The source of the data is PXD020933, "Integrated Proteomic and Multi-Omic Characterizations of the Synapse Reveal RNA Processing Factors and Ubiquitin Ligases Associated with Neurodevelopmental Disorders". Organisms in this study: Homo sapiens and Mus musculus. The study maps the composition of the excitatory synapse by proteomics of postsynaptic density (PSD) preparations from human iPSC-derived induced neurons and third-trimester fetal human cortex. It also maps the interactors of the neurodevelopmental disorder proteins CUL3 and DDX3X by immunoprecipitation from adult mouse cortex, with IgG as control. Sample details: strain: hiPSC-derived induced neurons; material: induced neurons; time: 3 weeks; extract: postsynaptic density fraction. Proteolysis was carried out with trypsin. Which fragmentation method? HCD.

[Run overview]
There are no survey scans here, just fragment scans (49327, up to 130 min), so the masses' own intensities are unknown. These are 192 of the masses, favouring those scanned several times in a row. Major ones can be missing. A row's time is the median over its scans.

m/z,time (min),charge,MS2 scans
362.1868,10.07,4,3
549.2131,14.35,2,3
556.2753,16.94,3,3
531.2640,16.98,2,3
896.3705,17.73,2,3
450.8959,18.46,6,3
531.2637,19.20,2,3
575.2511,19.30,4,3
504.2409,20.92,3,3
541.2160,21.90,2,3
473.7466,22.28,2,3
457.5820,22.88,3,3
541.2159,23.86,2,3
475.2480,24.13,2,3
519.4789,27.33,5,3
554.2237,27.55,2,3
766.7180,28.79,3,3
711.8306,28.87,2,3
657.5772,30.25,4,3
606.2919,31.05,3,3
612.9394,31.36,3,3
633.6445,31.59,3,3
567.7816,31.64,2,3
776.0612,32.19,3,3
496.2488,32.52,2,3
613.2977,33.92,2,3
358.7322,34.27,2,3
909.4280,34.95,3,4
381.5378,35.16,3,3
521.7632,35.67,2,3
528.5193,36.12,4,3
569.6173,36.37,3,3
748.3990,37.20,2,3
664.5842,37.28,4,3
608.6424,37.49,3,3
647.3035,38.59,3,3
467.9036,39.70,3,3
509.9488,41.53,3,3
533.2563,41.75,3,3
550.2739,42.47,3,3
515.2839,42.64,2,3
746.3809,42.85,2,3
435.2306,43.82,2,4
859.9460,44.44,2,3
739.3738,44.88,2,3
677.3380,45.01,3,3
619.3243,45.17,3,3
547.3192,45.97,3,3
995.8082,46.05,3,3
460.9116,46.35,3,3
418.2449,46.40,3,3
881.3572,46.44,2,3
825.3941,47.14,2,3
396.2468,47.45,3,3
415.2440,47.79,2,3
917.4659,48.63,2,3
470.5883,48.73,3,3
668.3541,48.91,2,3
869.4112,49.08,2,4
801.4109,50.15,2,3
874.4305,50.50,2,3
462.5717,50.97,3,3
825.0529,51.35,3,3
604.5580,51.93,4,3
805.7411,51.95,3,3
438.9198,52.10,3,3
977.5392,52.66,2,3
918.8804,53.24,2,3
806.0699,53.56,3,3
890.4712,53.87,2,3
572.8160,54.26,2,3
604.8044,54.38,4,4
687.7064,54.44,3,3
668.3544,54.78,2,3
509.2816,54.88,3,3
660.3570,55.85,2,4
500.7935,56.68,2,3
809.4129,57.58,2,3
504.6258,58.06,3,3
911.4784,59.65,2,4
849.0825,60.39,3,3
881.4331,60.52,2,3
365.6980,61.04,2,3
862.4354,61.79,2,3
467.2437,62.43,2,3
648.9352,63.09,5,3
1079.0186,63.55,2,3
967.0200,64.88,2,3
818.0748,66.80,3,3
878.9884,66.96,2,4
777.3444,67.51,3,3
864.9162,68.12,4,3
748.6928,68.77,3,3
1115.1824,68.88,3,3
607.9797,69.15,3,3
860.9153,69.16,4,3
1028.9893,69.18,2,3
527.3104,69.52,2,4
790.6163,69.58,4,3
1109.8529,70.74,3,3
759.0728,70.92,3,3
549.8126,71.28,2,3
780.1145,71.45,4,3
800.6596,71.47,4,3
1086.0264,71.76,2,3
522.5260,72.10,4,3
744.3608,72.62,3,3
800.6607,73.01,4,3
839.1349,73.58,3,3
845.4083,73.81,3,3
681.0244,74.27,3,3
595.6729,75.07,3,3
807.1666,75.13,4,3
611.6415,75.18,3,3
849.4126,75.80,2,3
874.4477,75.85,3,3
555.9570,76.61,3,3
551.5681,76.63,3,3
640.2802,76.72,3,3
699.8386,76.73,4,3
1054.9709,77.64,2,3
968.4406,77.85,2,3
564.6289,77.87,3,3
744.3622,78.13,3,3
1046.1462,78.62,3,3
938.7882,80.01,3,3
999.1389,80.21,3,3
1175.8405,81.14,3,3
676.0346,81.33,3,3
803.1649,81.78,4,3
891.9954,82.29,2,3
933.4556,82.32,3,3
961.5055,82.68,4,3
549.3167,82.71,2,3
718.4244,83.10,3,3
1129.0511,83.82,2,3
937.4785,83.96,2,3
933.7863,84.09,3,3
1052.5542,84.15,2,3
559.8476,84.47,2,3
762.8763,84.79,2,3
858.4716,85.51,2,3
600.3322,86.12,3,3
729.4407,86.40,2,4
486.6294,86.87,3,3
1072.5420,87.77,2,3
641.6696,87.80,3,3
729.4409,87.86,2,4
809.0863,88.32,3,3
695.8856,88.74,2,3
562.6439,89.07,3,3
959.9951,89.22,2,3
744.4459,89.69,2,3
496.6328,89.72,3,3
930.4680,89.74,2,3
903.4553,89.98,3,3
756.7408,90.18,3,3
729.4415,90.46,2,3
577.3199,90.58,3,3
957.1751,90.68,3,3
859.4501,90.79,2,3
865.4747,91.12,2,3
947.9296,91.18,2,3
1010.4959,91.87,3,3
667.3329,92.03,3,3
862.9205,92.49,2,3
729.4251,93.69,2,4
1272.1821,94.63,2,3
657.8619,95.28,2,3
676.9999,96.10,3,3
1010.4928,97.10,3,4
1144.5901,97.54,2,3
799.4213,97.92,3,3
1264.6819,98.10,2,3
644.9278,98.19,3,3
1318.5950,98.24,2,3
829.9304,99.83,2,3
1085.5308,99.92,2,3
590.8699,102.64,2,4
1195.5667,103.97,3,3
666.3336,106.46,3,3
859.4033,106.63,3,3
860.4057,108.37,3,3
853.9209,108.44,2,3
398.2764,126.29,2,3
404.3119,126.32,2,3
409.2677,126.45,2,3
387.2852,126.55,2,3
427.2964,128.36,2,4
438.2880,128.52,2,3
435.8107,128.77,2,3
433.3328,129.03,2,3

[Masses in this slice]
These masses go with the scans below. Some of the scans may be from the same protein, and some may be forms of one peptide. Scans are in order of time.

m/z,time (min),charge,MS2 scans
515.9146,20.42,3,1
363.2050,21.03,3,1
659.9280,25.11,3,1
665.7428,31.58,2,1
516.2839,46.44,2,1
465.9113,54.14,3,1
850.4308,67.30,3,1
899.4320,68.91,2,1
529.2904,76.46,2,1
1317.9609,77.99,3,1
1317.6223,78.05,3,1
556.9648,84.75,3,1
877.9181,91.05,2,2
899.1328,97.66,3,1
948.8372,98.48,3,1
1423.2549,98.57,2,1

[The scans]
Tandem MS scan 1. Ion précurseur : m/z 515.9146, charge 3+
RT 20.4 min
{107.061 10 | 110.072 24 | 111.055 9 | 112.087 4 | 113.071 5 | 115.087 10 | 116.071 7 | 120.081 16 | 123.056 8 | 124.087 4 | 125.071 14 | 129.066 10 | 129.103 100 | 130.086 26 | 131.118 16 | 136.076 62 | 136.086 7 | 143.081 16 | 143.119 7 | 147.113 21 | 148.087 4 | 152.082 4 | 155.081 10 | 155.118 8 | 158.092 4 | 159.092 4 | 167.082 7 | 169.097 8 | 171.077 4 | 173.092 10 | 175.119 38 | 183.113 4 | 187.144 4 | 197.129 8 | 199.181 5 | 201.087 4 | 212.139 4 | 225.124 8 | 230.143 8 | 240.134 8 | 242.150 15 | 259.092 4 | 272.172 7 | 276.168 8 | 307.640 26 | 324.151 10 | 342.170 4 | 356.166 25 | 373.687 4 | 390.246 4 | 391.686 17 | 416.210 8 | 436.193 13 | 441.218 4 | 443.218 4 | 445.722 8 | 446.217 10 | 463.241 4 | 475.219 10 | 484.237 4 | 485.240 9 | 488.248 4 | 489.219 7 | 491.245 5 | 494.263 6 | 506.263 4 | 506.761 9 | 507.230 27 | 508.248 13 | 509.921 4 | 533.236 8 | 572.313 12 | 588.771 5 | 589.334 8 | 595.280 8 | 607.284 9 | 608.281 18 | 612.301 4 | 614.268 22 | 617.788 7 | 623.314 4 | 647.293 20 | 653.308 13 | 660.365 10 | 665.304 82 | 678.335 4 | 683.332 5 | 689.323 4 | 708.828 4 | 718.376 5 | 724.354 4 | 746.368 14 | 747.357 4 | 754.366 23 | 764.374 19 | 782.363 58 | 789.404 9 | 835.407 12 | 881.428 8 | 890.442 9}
Likeliest peptide: ARC(+57.02)EPPAVGTAC(+57.02)TR 99%
Protein: Delta-like protein 3 (DLL3, Q9NYJ7)
What each peak is:
- imm(R-NH3), 112.087
- y1-NH3+, 158.092
- y1+, 175.119
- y2+, 276.168
- b5++, 307.640
- y6-H2O++, 324.151
- b6++, 356.166
- y7-H2O++, 373.687
- b7++, 391.686
- y3+, 436.193
- b8++, 441.218
- y4-H2O+, 489.219
- y10-H2O++, 506.263
- y4+, 507.230
- y5+, 608.281
- b5+, 614.268
- y6-H2O+, 647.293
- y6+, 665.304
- y7-H2O+, 746.368
- a7+, 754.366
- y7+, 764.374
- b7+, 782.363
- y8+, 835.407
- b8+, 881.428

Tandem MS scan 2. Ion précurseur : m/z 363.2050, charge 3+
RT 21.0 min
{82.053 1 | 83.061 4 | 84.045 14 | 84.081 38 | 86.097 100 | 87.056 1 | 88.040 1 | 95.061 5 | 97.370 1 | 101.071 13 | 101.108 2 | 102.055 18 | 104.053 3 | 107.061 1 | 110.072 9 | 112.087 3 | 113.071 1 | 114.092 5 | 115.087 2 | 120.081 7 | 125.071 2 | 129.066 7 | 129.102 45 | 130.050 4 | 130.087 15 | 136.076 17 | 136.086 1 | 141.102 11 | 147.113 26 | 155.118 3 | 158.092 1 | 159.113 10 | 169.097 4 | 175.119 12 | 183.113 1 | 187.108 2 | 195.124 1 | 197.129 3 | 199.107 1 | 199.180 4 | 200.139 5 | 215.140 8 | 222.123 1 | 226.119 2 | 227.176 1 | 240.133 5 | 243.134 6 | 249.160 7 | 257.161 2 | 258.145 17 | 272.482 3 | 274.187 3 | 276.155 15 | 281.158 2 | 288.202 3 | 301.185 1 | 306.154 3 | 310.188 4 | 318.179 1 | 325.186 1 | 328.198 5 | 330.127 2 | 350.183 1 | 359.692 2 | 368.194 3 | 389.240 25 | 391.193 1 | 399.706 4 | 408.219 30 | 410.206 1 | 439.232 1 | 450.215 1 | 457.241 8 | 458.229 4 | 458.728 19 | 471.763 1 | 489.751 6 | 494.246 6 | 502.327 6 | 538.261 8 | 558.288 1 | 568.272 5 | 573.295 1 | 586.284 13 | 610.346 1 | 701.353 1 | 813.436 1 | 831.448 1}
Likeliest peptide: GAKAEEILEK 99%
Protein: Large ribosomal subunit protein uL5 (RPL11, P62913)
What each peak is:
- imm(E-H2O), 84.045
- imm(K-NH3), 84.081
- imm(L/I), 86.097
- a2+, 101.071
- imm(K), 101.108
- imm(E), 102.055
- b2+, 129.066
- y1-H2O+, 129.102
- y1-NH3+, 130.087
- y1+, 147.113
- y3++, 195.124
- internal-IL-CO, 199.180
- internal-AK, 200.139
- internal-EI-CO, 215.140
- internal-IL, 227.176
- b3-NH3+, 240.133
- internal-EI, 243.134
- b3+, 257.161
- y2-H2O+, 258.145
- y2+, 276.155
- b4-H2O+, 310.188
- b4+, 328.198
- internal-AEE, 330.127
- b7++, 350.183
- y3+, 389.240
- b5-H2O+, 439.232
- b5+, 457.241
- y8-NH3++, 471.763
- y4+, 502.327
- a6+, 558.288
- b6-H2O+, 568.272
- b6+, 586.284
- y7-H2O+, 813.436
- y7+, 831.448

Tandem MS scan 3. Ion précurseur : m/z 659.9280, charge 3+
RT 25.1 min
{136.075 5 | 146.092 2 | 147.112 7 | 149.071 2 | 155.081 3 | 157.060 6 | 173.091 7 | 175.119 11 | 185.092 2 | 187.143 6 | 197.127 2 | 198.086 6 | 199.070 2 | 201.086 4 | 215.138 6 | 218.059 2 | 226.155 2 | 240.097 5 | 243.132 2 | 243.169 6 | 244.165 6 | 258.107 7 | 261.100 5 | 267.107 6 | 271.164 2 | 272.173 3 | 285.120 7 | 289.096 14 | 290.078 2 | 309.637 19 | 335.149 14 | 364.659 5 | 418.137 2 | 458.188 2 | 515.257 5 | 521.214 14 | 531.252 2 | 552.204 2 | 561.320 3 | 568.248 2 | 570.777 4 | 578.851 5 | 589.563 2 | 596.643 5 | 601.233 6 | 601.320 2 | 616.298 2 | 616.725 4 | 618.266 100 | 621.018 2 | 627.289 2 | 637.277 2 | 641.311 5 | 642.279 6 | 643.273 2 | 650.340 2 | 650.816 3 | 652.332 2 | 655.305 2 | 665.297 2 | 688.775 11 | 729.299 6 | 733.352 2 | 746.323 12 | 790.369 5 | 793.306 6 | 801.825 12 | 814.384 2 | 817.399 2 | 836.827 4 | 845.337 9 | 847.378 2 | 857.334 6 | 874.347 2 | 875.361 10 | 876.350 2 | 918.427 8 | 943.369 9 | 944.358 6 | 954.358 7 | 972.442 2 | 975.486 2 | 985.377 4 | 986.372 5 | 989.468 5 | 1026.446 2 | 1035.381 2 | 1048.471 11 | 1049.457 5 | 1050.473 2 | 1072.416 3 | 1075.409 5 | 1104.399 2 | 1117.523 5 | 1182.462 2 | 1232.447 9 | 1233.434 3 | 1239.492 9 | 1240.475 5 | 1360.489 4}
Likeliest peptide: AGC(+57.02)SPEHGFC(+57.02)EQPGEC(+57.02)R 99%
Protein: Delta-like protein 3 (DLL3, Q9NYJ7)
What each peak is:
- internal-PG, 155.081
- y1+, 175.119
- internal-SP, 185.092
- internal-GC(+57.02), 218.059
- internal-EQ-H2O, 240.097
- internal-EQ, 258.107
- a3+, 261.100
- internal-EH, 267.107
- b3+, 289.096
- internal-C(+57.02)E, 290.078
- y5++, 309.637
- y2+, 335.149
- y6-H2O++, 364.659
- internal-C(+57.02)EQ, 418.137
- y4+, 521.214
- b10++, 552.204
- internal-PEHGF, 568.248
- y5-NH3+, 601.233
- b11++, 616.725
- y5+, 618.266
- y11++, 688.775
- y6-NH3+, 729.299
- y6+, 746.323
- y13-NH3++, 793.306
- y13++, 801.825
- y14-NH3++, 836.827
- y14++, 845.337
- y7+, 875.361
- b9+, 943.369
- y8+, 1035.381
- y9+, 1182.462
- b11+, 1232.447
- y10+, 1239.492
- b12+, 1360.489

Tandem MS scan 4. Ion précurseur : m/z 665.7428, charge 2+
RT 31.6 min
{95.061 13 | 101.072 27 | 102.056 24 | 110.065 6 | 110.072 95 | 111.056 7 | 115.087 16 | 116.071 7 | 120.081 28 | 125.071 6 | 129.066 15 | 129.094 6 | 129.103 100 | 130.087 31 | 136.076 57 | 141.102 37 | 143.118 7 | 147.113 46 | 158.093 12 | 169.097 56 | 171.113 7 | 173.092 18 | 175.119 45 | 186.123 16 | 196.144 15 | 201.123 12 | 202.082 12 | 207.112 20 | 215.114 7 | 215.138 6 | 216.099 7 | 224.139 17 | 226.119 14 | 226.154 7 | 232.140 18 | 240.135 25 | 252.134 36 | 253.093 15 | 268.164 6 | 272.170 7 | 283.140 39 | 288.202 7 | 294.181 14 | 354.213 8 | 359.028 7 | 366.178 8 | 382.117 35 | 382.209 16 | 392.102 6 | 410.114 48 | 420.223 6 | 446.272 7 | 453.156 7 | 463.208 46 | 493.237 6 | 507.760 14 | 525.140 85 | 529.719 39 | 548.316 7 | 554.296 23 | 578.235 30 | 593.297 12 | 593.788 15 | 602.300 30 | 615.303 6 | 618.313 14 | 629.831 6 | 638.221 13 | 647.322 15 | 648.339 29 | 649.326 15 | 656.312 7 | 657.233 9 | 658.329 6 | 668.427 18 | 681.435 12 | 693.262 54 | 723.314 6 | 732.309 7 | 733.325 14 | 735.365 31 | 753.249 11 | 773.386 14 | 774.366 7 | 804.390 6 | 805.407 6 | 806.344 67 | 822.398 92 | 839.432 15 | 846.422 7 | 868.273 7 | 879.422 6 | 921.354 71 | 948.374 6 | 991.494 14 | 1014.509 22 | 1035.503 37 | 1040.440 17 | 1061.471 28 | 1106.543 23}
Likeliest peptide: C(+39.99)EHDLDDC(+57.02)AGR 75%
Protein: Delta-like protein 3 (DLL3, Q9NYJ7), if the peptide is right
What each peak is:
- imm(E), 102.056
- imm(H), 110.072
- y1-NH3+, 158.093
- y1+, 175.119
- y2-NH3+, 215.114
- y2+, 232.140
- internal-HDL, 366.178
- a3+, 382.117
- b3-H2O+, 392.102
- b3+, 410.114
- y4+, 463.208
- b4+, 525.140
- y9++, 529.719
- y5+, 578.235
- b5+, 638.221
- p-NH3++, 657.233
- y6+, 693.262
- b6+, 753.249
- y7+, 806.344
- b7+, 868.273

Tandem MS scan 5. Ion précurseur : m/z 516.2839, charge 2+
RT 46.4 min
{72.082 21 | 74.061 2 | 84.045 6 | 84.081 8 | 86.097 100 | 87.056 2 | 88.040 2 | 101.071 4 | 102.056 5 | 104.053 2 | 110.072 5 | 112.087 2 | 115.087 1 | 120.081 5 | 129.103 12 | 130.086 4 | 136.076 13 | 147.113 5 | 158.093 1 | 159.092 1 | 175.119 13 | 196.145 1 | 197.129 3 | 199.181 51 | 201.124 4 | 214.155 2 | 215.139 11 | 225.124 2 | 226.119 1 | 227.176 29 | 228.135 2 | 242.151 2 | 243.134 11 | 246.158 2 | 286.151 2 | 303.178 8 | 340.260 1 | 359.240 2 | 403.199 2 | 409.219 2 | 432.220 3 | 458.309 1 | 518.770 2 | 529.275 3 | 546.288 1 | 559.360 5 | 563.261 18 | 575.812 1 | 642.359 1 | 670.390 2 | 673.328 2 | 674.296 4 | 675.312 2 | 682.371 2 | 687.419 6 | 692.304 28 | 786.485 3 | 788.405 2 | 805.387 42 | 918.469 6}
Likeliest peptide: LLIEMEQR 99%
Protein: Creatine kinase B-type (CKB, P12277)
What each peak is:
- imm(E-H2O), 84.045
- imm(L/I), 86.097
- imm(Q), 101.071
- imm(E), 102.056
- imm(M), 104.053
- imm(R-NH3), 112.087
- y1-NH3+, 158.093
- y1+, 175.119
- a2+, 199.181
- internal-IE-CO, 215.139
- internal-IE-H2O, 225.124
- b2+, 227.176
- internal-IE, 243.134
- y2-NH3+, 286.151
- y2+, 303.178
- b3+, 340.260
- y6++, 403.199
- y3+, 432.220
- y4+, 563.261
- y5-H2O+, 674.296
- y5+, 692.304
- y6+, 805.387
- y7+, 918.469

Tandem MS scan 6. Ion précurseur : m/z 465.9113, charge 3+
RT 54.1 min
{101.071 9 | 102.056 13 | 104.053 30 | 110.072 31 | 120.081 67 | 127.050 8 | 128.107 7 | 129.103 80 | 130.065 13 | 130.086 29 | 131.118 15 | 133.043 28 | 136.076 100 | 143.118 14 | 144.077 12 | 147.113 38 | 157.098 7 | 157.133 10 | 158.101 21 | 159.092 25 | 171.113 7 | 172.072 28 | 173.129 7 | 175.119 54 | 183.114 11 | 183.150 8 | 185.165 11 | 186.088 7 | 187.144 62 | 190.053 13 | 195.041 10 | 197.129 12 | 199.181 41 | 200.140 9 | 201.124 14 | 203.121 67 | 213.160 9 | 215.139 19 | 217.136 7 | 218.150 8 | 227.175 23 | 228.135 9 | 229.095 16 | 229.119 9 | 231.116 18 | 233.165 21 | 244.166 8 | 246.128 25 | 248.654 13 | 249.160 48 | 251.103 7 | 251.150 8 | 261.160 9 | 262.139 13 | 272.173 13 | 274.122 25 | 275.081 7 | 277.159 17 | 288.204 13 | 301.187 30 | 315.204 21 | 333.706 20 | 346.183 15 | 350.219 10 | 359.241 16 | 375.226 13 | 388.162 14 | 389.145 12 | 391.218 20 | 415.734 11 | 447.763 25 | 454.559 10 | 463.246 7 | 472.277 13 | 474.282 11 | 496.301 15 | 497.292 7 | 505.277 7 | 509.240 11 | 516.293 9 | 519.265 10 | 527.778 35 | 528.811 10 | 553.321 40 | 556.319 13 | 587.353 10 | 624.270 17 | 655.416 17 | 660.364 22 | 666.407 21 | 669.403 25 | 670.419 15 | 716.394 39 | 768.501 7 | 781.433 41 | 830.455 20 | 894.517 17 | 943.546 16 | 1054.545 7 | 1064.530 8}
Likeliest peptide: NGGLC(+57.02)LDLGHALR 99%
Protein: Delta-like protein 3 (DLL3, Q9NYJ7)
What each peak is:
- imm(H), 110.072
- imm(C(cam)), 133.043
- a2+, 144.077
- b2+, 172.072
- y1+, 175.119
- internal-GGL, 228.135
- b3+, 229.095
- y4++, 248.654
- y2+, 288.204
- y6++, 333.706
- y3+, 359.241
- internal-GGLC(+57.02), 388.162
- y7++, 391.218
- y8++, 447.763
- y4+, 496.301
- y9-NH3++, 519.265
- y9++, 527.778
- y5+, 553.321
- y6+, 666.407
- y7+, 781.433
- y8+, 894.517
- y9+, 1054.545

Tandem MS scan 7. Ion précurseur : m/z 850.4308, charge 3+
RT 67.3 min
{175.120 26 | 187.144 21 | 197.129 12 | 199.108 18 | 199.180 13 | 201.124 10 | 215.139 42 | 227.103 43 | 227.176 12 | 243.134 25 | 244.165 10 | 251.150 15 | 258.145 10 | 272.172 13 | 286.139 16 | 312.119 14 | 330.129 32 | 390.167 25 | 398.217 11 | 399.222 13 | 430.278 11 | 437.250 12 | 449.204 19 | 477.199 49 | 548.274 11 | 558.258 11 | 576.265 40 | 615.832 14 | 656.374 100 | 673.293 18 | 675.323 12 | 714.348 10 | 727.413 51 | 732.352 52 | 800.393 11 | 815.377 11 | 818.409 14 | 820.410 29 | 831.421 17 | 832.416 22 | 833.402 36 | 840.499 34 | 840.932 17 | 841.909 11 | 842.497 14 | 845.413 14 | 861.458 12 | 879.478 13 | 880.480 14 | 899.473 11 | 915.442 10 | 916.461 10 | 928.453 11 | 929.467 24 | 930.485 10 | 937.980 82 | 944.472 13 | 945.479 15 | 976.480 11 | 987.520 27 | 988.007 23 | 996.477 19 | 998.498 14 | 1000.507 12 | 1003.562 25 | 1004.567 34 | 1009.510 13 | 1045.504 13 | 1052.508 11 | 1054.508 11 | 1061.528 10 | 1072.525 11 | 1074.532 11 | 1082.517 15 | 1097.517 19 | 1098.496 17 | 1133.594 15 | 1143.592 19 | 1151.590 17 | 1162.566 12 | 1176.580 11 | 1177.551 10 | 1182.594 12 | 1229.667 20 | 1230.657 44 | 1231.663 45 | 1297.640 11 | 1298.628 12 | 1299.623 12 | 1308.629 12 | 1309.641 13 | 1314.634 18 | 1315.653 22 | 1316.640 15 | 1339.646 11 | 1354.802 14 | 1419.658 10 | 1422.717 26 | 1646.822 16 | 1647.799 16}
Likeliest peptide: (+42.01)-ATDFVVPGPGKVEITYTPSDGTQK 40%
Protein: Isocitrate dehydrogenase [NADP] cytoplasmic (IDH1, O75874), if the peptide is right
What each peak is:
- y2-NH3+, 258.145
- internal-TPS, 286.139
- b3-H2O+, 312.119
- b3+, 330.129
- internal-PGPGK, 437.250
- a4+, 449.204
- b4+, 477.199
- y5+, 548.274
- b5-H2O+, 558.258
- b5+, 576.265
- b6+, 675.323
- y7-H2O+, 714.348
- y7+, 732.352
- y8-H2O+, 815.377
- y8+, 833.402
- y18-NH3++, 929.467
- y18++, 937.980
- y19++, 987.520
- y9+, 996.477
- y10+, 1097.517
- y12+, 1339.646

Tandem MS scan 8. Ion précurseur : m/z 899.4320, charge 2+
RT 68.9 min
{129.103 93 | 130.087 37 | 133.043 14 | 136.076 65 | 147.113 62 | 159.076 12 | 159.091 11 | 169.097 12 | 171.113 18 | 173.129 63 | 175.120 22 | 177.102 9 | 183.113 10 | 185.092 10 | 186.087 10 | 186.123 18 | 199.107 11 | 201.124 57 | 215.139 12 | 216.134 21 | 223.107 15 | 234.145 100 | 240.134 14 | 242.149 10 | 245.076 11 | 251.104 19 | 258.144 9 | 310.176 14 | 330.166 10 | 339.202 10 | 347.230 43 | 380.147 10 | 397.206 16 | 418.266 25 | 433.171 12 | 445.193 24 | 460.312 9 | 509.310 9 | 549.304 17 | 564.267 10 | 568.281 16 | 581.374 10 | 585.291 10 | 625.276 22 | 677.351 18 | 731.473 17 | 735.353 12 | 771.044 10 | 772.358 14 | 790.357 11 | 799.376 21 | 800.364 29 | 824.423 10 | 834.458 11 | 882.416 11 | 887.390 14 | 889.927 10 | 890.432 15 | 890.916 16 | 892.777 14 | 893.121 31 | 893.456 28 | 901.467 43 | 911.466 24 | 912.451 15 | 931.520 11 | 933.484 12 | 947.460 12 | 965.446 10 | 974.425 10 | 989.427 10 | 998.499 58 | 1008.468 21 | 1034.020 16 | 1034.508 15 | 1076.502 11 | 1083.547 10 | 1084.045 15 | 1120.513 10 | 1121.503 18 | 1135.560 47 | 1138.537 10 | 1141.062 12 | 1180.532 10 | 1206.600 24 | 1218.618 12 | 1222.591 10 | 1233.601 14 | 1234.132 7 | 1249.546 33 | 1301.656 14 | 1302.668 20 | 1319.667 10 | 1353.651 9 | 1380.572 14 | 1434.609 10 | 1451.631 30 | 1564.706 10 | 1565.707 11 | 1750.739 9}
Likeliest peptide: SIEDFAHSSFQMALSK 99%
Protein: Isocitrate dehydrogenase [NADP] cytoplasmic (IDH1, O75874)
What each peak is:
- y1-H2O+, 129.103
- y1-NH3+, 130.087
- y1+, 147.113
- a2+, 173.129
- b2-H2O+, 183.113
- b2+, 201.124
- y2-H2O+, 216.134
- y2+, 234.145
- internal-ED, 245.076
- b3+, 330.166
- y3+, 347.230
- y4+, 418.266
- b4+, 445.193
- y5+, 549.304
- y10++, 568.281
- b11++, 625.276
- a7+, 772.358
- y14-H2O++, 790.357
- y14++, 799.376
- b7+, 800.364
- y7+, 824.423
- b8+, 887.390
- p-H2O++, 890.432
- p-NH3++, 890.916
- y8-H2O+, 893.456
- y8+, 911.466
- b9+, 974.425
- y9+, 998.499
- b10+, 1121.503
- y10+, 1135.560
- y11+, 1206.600
- b11+, 1249.546
- y12+, 1353.651
- b12+, 1380.572
- b13-NH3+, 1434.609
- b13+, 1451.631
- b14+, 1564.706
- b14+ 13C, 1565.707

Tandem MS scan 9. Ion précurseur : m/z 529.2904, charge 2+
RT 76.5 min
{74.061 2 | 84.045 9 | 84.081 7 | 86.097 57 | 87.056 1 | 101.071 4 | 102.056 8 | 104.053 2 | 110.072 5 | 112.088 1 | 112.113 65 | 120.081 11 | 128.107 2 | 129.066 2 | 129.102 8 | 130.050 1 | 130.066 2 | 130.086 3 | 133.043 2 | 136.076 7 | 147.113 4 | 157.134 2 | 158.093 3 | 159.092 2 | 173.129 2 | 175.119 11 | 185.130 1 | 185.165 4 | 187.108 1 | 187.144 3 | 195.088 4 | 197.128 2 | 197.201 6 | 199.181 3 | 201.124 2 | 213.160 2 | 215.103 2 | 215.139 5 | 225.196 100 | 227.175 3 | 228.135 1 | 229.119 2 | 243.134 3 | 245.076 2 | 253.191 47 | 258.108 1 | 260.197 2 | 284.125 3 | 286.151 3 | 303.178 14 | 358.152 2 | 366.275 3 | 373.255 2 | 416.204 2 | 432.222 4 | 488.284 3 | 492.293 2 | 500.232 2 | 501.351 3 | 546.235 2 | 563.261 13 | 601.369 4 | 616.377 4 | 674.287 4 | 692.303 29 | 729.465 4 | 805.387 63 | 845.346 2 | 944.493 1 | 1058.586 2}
Relative to scan 5, the neutral mass is about 26.01 Da heavier. Recurring here: that scan's y1+, y2+, y3+, y4+, y5+ and y6+. Moved by the same mass: that scan's b2+ to 253.191, b3+ to 366.275.
Likeliest peptide: (+26.02)-LLIEMEQR 70%
Protein: Creatine kinase B-type (CKB, P12277), if the peptide is right
What each peak is:
- imm(E-H2O), 84.045
- imm(L/I), 86.097
- imm(Q), 101.071
- imm(E), 102.056
- imm(M), 104.053
- imm(R-NH3), 112.088
- a1+, 112.113
- y1-NH3+, 158.093
- y1+, 175.119
- internal-LI-CO, 199.181
- internal-IE-CO, 215.139
- a2+, 225.196
- internal-LI, 227.175
- internal-IE, 243.134
- b2+, 253.191
- internal-EQ, 258.108
- y2-NH3+, 286.151
- y2+, 303.178
- b3+, 366.275
- y3+, 432.222
- y4-NH3+, 546.235
- y4+, 563.261
- y5-H2O+, 674.287
- y5+, 692.303
- y6+, 805.387

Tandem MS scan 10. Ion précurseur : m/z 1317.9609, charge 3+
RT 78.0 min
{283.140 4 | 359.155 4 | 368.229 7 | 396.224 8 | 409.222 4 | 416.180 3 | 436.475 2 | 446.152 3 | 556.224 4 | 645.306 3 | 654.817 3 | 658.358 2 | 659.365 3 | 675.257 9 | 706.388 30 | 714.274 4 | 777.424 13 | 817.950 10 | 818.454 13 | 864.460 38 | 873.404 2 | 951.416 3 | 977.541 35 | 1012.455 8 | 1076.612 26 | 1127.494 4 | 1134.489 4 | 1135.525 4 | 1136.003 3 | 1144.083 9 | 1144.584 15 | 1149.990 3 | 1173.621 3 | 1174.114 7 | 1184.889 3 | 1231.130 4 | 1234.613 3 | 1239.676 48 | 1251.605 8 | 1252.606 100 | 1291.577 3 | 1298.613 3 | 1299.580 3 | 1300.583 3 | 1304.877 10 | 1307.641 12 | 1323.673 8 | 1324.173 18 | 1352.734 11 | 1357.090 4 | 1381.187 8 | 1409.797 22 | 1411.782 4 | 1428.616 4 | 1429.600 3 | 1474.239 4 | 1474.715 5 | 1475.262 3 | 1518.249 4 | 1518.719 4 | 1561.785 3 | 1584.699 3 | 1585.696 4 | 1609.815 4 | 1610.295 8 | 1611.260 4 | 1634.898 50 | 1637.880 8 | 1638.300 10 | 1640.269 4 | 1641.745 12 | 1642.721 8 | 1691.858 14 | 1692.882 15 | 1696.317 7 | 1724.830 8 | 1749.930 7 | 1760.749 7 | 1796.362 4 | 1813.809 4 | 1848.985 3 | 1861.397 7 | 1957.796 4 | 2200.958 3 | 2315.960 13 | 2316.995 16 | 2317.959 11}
Likeliest peptide: TQEGSGDGPSSSVDWNRPEDVDPQGIYVISAPSIYAR via the M+2 peak 98%
Protein: Delta-like protein 3 (DLL3, Q9NYJ7)
What each peak is:
- internal-PQG, 283.140
- b3+, 359.155
- internal-PQGI, 396.224
- y3+, 409.222
- b4+, 416.180
- internal-PEDVD, 556.224
- internal-PQGIYV, 658.358
- internal-PQGIYV 13C, 659.365
- b7+, 675.257
- y6+, 706.388
- b8-H2O+, 714.274
- y7+, 777.424
- y15++, 817.950
- y15++ 13C, 818.454
- y8+, 864.460
- y9+, 977.541
- y10+, 1076.612
- b22-NH3++, 1149.990
- y21++, 1173.621
- y21++ 13C, 1174.114
- y11+, 1239.676
- y23++, 1323.673
- y23++ 13C, 1324.173
- y12+, 1352.734
- y24++, 1381.187
- y13+, 1409.797
- b27-H2O++, 1428.616
- y26++, 1474.239
- y29++, 1609.815
- y15+, 1634.898
- y30++, 1638.300
- y16+, 1749.930
- b17+, 1760.749
- y34++, 1796.362
- y17+, 1848.985
- b21+, 2200.958
- b22+, 2315.960

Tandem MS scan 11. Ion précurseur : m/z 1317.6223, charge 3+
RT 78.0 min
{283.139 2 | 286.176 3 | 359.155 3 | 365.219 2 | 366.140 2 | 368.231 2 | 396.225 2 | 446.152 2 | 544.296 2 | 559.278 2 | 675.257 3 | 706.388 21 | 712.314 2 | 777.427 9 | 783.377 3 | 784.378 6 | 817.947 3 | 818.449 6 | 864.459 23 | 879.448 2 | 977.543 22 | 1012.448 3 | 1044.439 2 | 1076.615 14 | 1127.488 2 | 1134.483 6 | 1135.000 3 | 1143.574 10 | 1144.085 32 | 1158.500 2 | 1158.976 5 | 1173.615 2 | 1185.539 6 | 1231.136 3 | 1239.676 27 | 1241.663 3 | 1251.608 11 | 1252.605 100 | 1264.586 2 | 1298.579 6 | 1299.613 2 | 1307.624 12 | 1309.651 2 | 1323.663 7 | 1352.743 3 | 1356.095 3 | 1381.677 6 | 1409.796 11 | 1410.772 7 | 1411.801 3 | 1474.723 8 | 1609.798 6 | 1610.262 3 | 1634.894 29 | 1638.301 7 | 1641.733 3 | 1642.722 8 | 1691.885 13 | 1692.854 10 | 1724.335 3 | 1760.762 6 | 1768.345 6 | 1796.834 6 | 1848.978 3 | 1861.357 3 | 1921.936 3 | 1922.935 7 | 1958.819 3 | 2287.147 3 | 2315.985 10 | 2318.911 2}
Likeliest peptide: TQEGSGDGPSSSVDWNRPEDVDPQGIYVISAPSIYAR via the M+1 peak 70%; TQEGSGDGPSSSVDWN(+0.98)RPEDVDPQGIYVISAPSIYAR 15%
Deamidation and a 13C precursor both add about 1 Da.
Protein: Delta-like protein 3 (DLL3, Q9NYJ7)
What each peak is, assuming the first:
- internal-PQG, 283.139
- b3+, 359.155
- internal-PQGI, 396.225
- b7+, 675.257
- y6+, 706.388
- y7+, 777.427
- y15++, 817.947
- y15++ 13C, 818.449
- y8+, 864.459
- y9+, 977.543
- y10+, 1076.615
- b22++, 1158.500
- y21++, 1173.615
- y11+, 1239.676
- y23++, 1323.663
- y12+, 1352.743
- b26++, 1356.095
- y13+, 1409.796
- y29++, 1609.798
- y15+, 1634.894
- y30++, 1638.301
- y32++, 1724.335
- b17+, 1760.762
- y17+, 1848.978
- b22+, 2315.985

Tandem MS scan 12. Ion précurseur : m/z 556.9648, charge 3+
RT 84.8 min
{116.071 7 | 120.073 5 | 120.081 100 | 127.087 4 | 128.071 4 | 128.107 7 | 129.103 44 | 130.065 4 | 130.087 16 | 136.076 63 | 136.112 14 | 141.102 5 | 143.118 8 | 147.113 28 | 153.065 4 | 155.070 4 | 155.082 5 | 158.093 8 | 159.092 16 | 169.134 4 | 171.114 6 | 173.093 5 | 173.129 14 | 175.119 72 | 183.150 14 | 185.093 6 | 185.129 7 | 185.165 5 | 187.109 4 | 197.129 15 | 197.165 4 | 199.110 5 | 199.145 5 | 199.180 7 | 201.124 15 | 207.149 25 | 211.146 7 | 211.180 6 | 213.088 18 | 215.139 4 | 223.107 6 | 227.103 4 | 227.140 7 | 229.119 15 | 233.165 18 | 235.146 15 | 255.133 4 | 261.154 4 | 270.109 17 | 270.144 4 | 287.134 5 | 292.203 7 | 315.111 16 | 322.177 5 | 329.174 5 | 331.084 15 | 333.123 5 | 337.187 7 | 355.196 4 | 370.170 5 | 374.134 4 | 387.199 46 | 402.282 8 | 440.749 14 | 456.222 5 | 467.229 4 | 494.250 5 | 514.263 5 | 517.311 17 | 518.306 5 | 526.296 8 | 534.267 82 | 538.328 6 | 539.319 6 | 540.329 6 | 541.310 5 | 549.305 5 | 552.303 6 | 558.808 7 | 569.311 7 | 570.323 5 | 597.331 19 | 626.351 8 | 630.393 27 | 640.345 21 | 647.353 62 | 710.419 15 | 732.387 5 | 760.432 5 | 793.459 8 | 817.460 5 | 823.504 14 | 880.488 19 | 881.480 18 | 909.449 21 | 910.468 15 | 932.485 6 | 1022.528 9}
Likeliest peptide: (+26.02)-DKWLAPDGLIFPDR 85%
Protein: Protein arginine N-methyltransferase 1 (PRMT1, Q99873)
What each peak is:
- imm(F), 120.081
- y1-NH3+, 158.093
- imm(W), 159.092
- y1+, 175.119
- internal-PDG, 270.109
- b2+, 270.144
- y3-NH3+, 370.170
- y3+, 387.199
- b3+, 456.222
- y4+, 534.267
- a4+, 541.310
- b4+, 569.311
- b5+, 640.345
- y5+, 647.353
- y6+, 760.432
- y7+, 817.460
- b8+, 909.449
- y8+, 932.485
- b9+, 1022.528

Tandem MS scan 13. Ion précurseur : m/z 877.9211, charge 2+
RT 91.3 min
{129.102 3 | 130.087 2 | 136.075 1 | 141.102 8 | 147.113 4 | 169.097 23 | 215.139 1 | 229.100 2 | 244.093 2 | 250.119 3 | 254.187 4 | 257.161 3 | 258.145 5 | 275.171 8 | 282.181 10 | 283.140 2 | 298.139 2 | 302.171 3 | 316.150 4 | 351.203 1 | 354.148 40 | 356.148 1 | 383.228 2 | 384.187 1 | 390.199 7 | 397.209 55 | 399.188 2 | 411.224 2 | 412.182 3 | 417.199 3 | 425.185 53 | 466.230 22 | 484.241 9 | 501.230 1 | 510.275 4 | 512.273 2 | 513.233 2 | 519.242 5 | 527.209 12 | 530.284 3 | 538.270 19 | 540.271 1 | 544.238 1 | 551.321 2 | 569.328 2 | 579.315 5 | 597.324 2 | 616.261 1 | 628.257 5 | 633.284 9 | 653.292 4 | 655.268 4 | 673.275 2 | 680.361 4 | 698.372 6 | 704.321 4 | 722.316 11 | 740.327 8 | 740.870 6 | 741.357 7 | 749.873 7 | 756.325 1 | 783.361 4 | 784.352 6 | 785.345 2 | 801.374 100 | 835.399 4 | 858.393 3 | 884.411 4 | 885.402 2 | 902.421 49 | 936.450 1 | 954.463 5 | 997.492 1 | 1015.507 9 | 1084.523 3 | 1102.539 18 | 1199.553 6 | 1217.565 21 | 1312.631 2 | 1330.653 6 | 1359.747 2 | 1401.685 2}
Likeliest peptide: unidentified

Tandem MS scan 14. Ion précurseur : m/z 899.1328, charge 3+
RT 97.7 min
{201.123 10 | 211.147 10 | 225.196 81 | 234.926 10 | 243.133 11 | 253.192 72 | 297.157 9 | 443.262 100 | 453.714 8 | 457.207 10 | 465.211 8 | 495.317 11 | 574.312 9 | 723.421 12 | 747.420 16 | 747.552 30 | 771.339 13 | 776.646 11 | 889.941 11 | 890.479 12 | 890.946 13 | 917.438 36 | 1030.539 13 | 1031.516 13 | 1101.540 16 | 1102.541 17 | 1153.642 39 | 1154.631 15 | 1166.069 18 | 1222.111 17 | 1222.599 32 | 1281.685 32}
Likeliest peptide: (+26.02)-LLIEMEQRLEQGQAIDDLMPAQK 35%
Protein: Creatine kinase B-type (CKB, P12277), if the peptide is right
What each peak is:
- a2+, 225.196
- internal-IE, 243.133
- b2+, 253.192
- internal-PAQ, 297.157
- y4+, 443.262
- b4+, 495.317
- y5+, 574.312
- y8+, 917.438
- y9+, 1030.539
- y10+, 1101.540
- y10+ 13C, 1102.541
- y21++, 1222.111
- b10+, 1281.685

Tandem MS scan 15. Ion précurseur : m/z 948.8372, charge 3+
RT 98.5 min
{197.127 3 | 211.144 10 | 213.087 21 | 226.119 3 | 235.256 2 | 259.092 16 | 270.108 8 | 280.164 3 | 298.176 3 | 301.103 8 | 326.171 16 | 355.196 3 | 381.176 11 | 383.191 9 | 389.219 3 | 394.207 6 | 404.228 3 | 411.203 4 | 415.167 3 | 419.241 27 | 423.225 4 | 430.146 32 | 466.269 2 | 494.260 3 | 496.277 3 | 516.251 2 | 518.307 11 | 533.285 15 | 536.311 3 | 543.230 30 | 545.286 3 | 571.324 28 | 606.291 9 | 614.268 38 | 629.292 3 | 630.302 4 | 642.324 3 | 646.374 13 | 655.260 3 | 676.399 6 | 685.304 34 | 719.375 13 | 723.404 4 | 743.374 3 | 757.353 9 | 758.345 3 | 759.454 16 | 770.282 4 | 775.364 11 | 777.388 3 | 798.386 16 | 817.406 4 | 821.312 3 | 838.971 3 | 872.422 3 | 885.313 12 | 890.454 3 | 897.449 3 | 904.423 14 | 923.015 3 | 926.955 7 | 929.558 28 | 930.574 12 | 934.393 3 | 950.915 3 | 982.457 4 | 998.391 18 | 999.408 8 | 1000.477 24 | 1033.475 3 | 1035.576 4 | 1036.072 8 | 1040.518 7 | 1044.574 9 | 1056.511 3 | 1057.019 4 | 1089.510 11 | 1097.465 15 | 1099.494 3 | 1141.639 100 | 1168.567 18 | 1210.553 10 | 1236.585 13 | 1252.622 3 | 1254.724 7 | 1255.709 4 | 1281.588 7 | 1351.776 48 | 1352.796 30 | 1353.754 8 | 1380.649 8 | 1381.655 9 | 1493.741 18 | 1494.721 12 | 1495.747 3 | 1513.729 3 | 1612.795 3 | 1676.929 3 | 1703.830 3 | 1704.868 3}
Likeliest peptide: GPVYTEQPGAPAPDLPLPDGLLQVPFR 99%
Protein: Delta-like protein 3 (DLL3, Q9NYJ7)
What each peak is:
- internal-PGA, 226.119
- internal-PDG, 270.108
- internal-PDL, 326.171
- internal-PAPD, 381.176
- internal-LPDG, 383.191
- internal-PGAPA, 394.207
- y3+, 419.241
- internal-PDLP, 423.225
- internal-PAPDL, 494.260
- internal-PDGLL, 496.277
- y4+, 518.307
- internal-PDLPL, 536.311
- y10++, 571.324
- b6-H2O+, 629.292
- y5+, 646.374
- y12++, 676.399
- b7-H2O+, 757.353
- b7-NH3+, 758.345
- y6+, 759.454
- b7+, 775.364
- y15++, 838.971
- b8+, 872.422
- y17++, 923.015
- y8+, 929.558
- b10-H2O+, 982.457
- b10+, 1000.477
- y20++, 1035.576
- y20++ 13C, 1036.072
- y10+, 1141.639
- b12+, 1168.567
- y11+, 1254.724
- y12+, 1351.776
- b14+, 1380.649
- b14+ 13C, 1381.655
- b15+, 1493.741
- y15+, 1676.929

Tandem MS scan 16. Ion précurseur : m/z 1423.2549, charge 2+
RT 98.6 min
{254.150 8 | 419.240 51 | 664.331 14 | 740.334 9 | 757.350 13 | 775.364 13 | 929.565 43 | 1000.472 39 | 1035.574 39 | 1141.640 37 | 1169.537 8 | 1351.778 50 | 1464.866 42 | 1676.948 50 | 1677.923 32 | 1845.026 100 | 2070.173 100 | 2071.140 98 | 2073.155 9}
Likeliest peptide: GPVYTEQPGAPAPDLPLPDGLLQVPFR via the M+1 peak 90%
Protein: Delta-like protein 3 (DLL3, Q9NYJ7)
What each peak is:
- b3+, 254.150
- y3+, 419.240
- b7-H2O+, 757.350
- b7+, 775.364
- y8+, 929.565
- b10+, 1000.472
- y20++, 1035.574
- y10+, 1141.640
- y12+, 1351.778
- y13+, 1464.866
- y15+, 1676.948
- y17+, 1845.026
- y20+, 2070.173

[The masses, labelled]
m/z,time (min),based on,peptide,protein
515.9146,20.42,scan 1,ARC(+57.02)EPPAVGTAC(+57.02)TR,DLL3
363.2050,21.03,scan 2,GAKAEEILEK,RPL11
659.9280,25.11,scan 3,AGC(+57.02)SPEHGFC(+57.02)EQPGEC(+57.02)R,DLL3
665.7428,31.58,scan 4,C(+39.99)EHDLDDC(+57.02)AGR (uncertain),"DLL3, if the peptide is right"
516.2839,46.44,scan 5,LLIEMEQR,CKB
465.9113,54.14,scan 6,NGGLC(+57.02)LDLGHALR,DLL3
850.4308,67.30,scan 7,(+42.01)-ATDFVVPGPGKVEITYTPSDGTQK (only a guess),"IDH1, if the peptide is right"
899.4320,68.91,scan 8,SIEDFAHSSFQMALSK,IDH1
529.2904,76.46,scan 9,(+26.02)-LLIEMEQR (uncertain),"CKB, if the peptide is right"
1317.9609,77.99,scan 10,TQEGSGDGPSSSVDWNRPEDVDPQGIYVISAPSIYAR via the M+2 peak,DLL3
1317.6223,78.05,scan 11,TQEGSGDGPSSSVDWNRPEDVDPQGIYVISAPSIYAR via the M+1 peak (uncertain),DLL3
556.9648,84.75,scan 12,(+26.02)-DKWLAPDGLIFPDR,PRMT1
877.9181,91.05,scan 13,no label,-
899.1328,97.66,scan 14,(+26.02)-LLIEMEQRLEQGQAIDDLMPAQK (only a guess),"CKB, if the peptide is right"
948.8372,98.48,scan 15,GPVYTEQPGAPAPDLPLPDGLLQVPFR,DLL3
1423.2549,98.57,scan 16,GPVYTEQPGAPAPDLPLPDGLLQVPFR via the M+1 peak,DLL3

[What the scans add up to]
- Scans 1, 3, 6, 10, 11, 15 and 16: 5 peptides of Delta-like protein 3 (DLL3, Q9NYJ7). These scans cover residues 87-113, 176-189, 222-238, 364-376 and 549-585 of its 618 residues. Scan 4 may belong here too.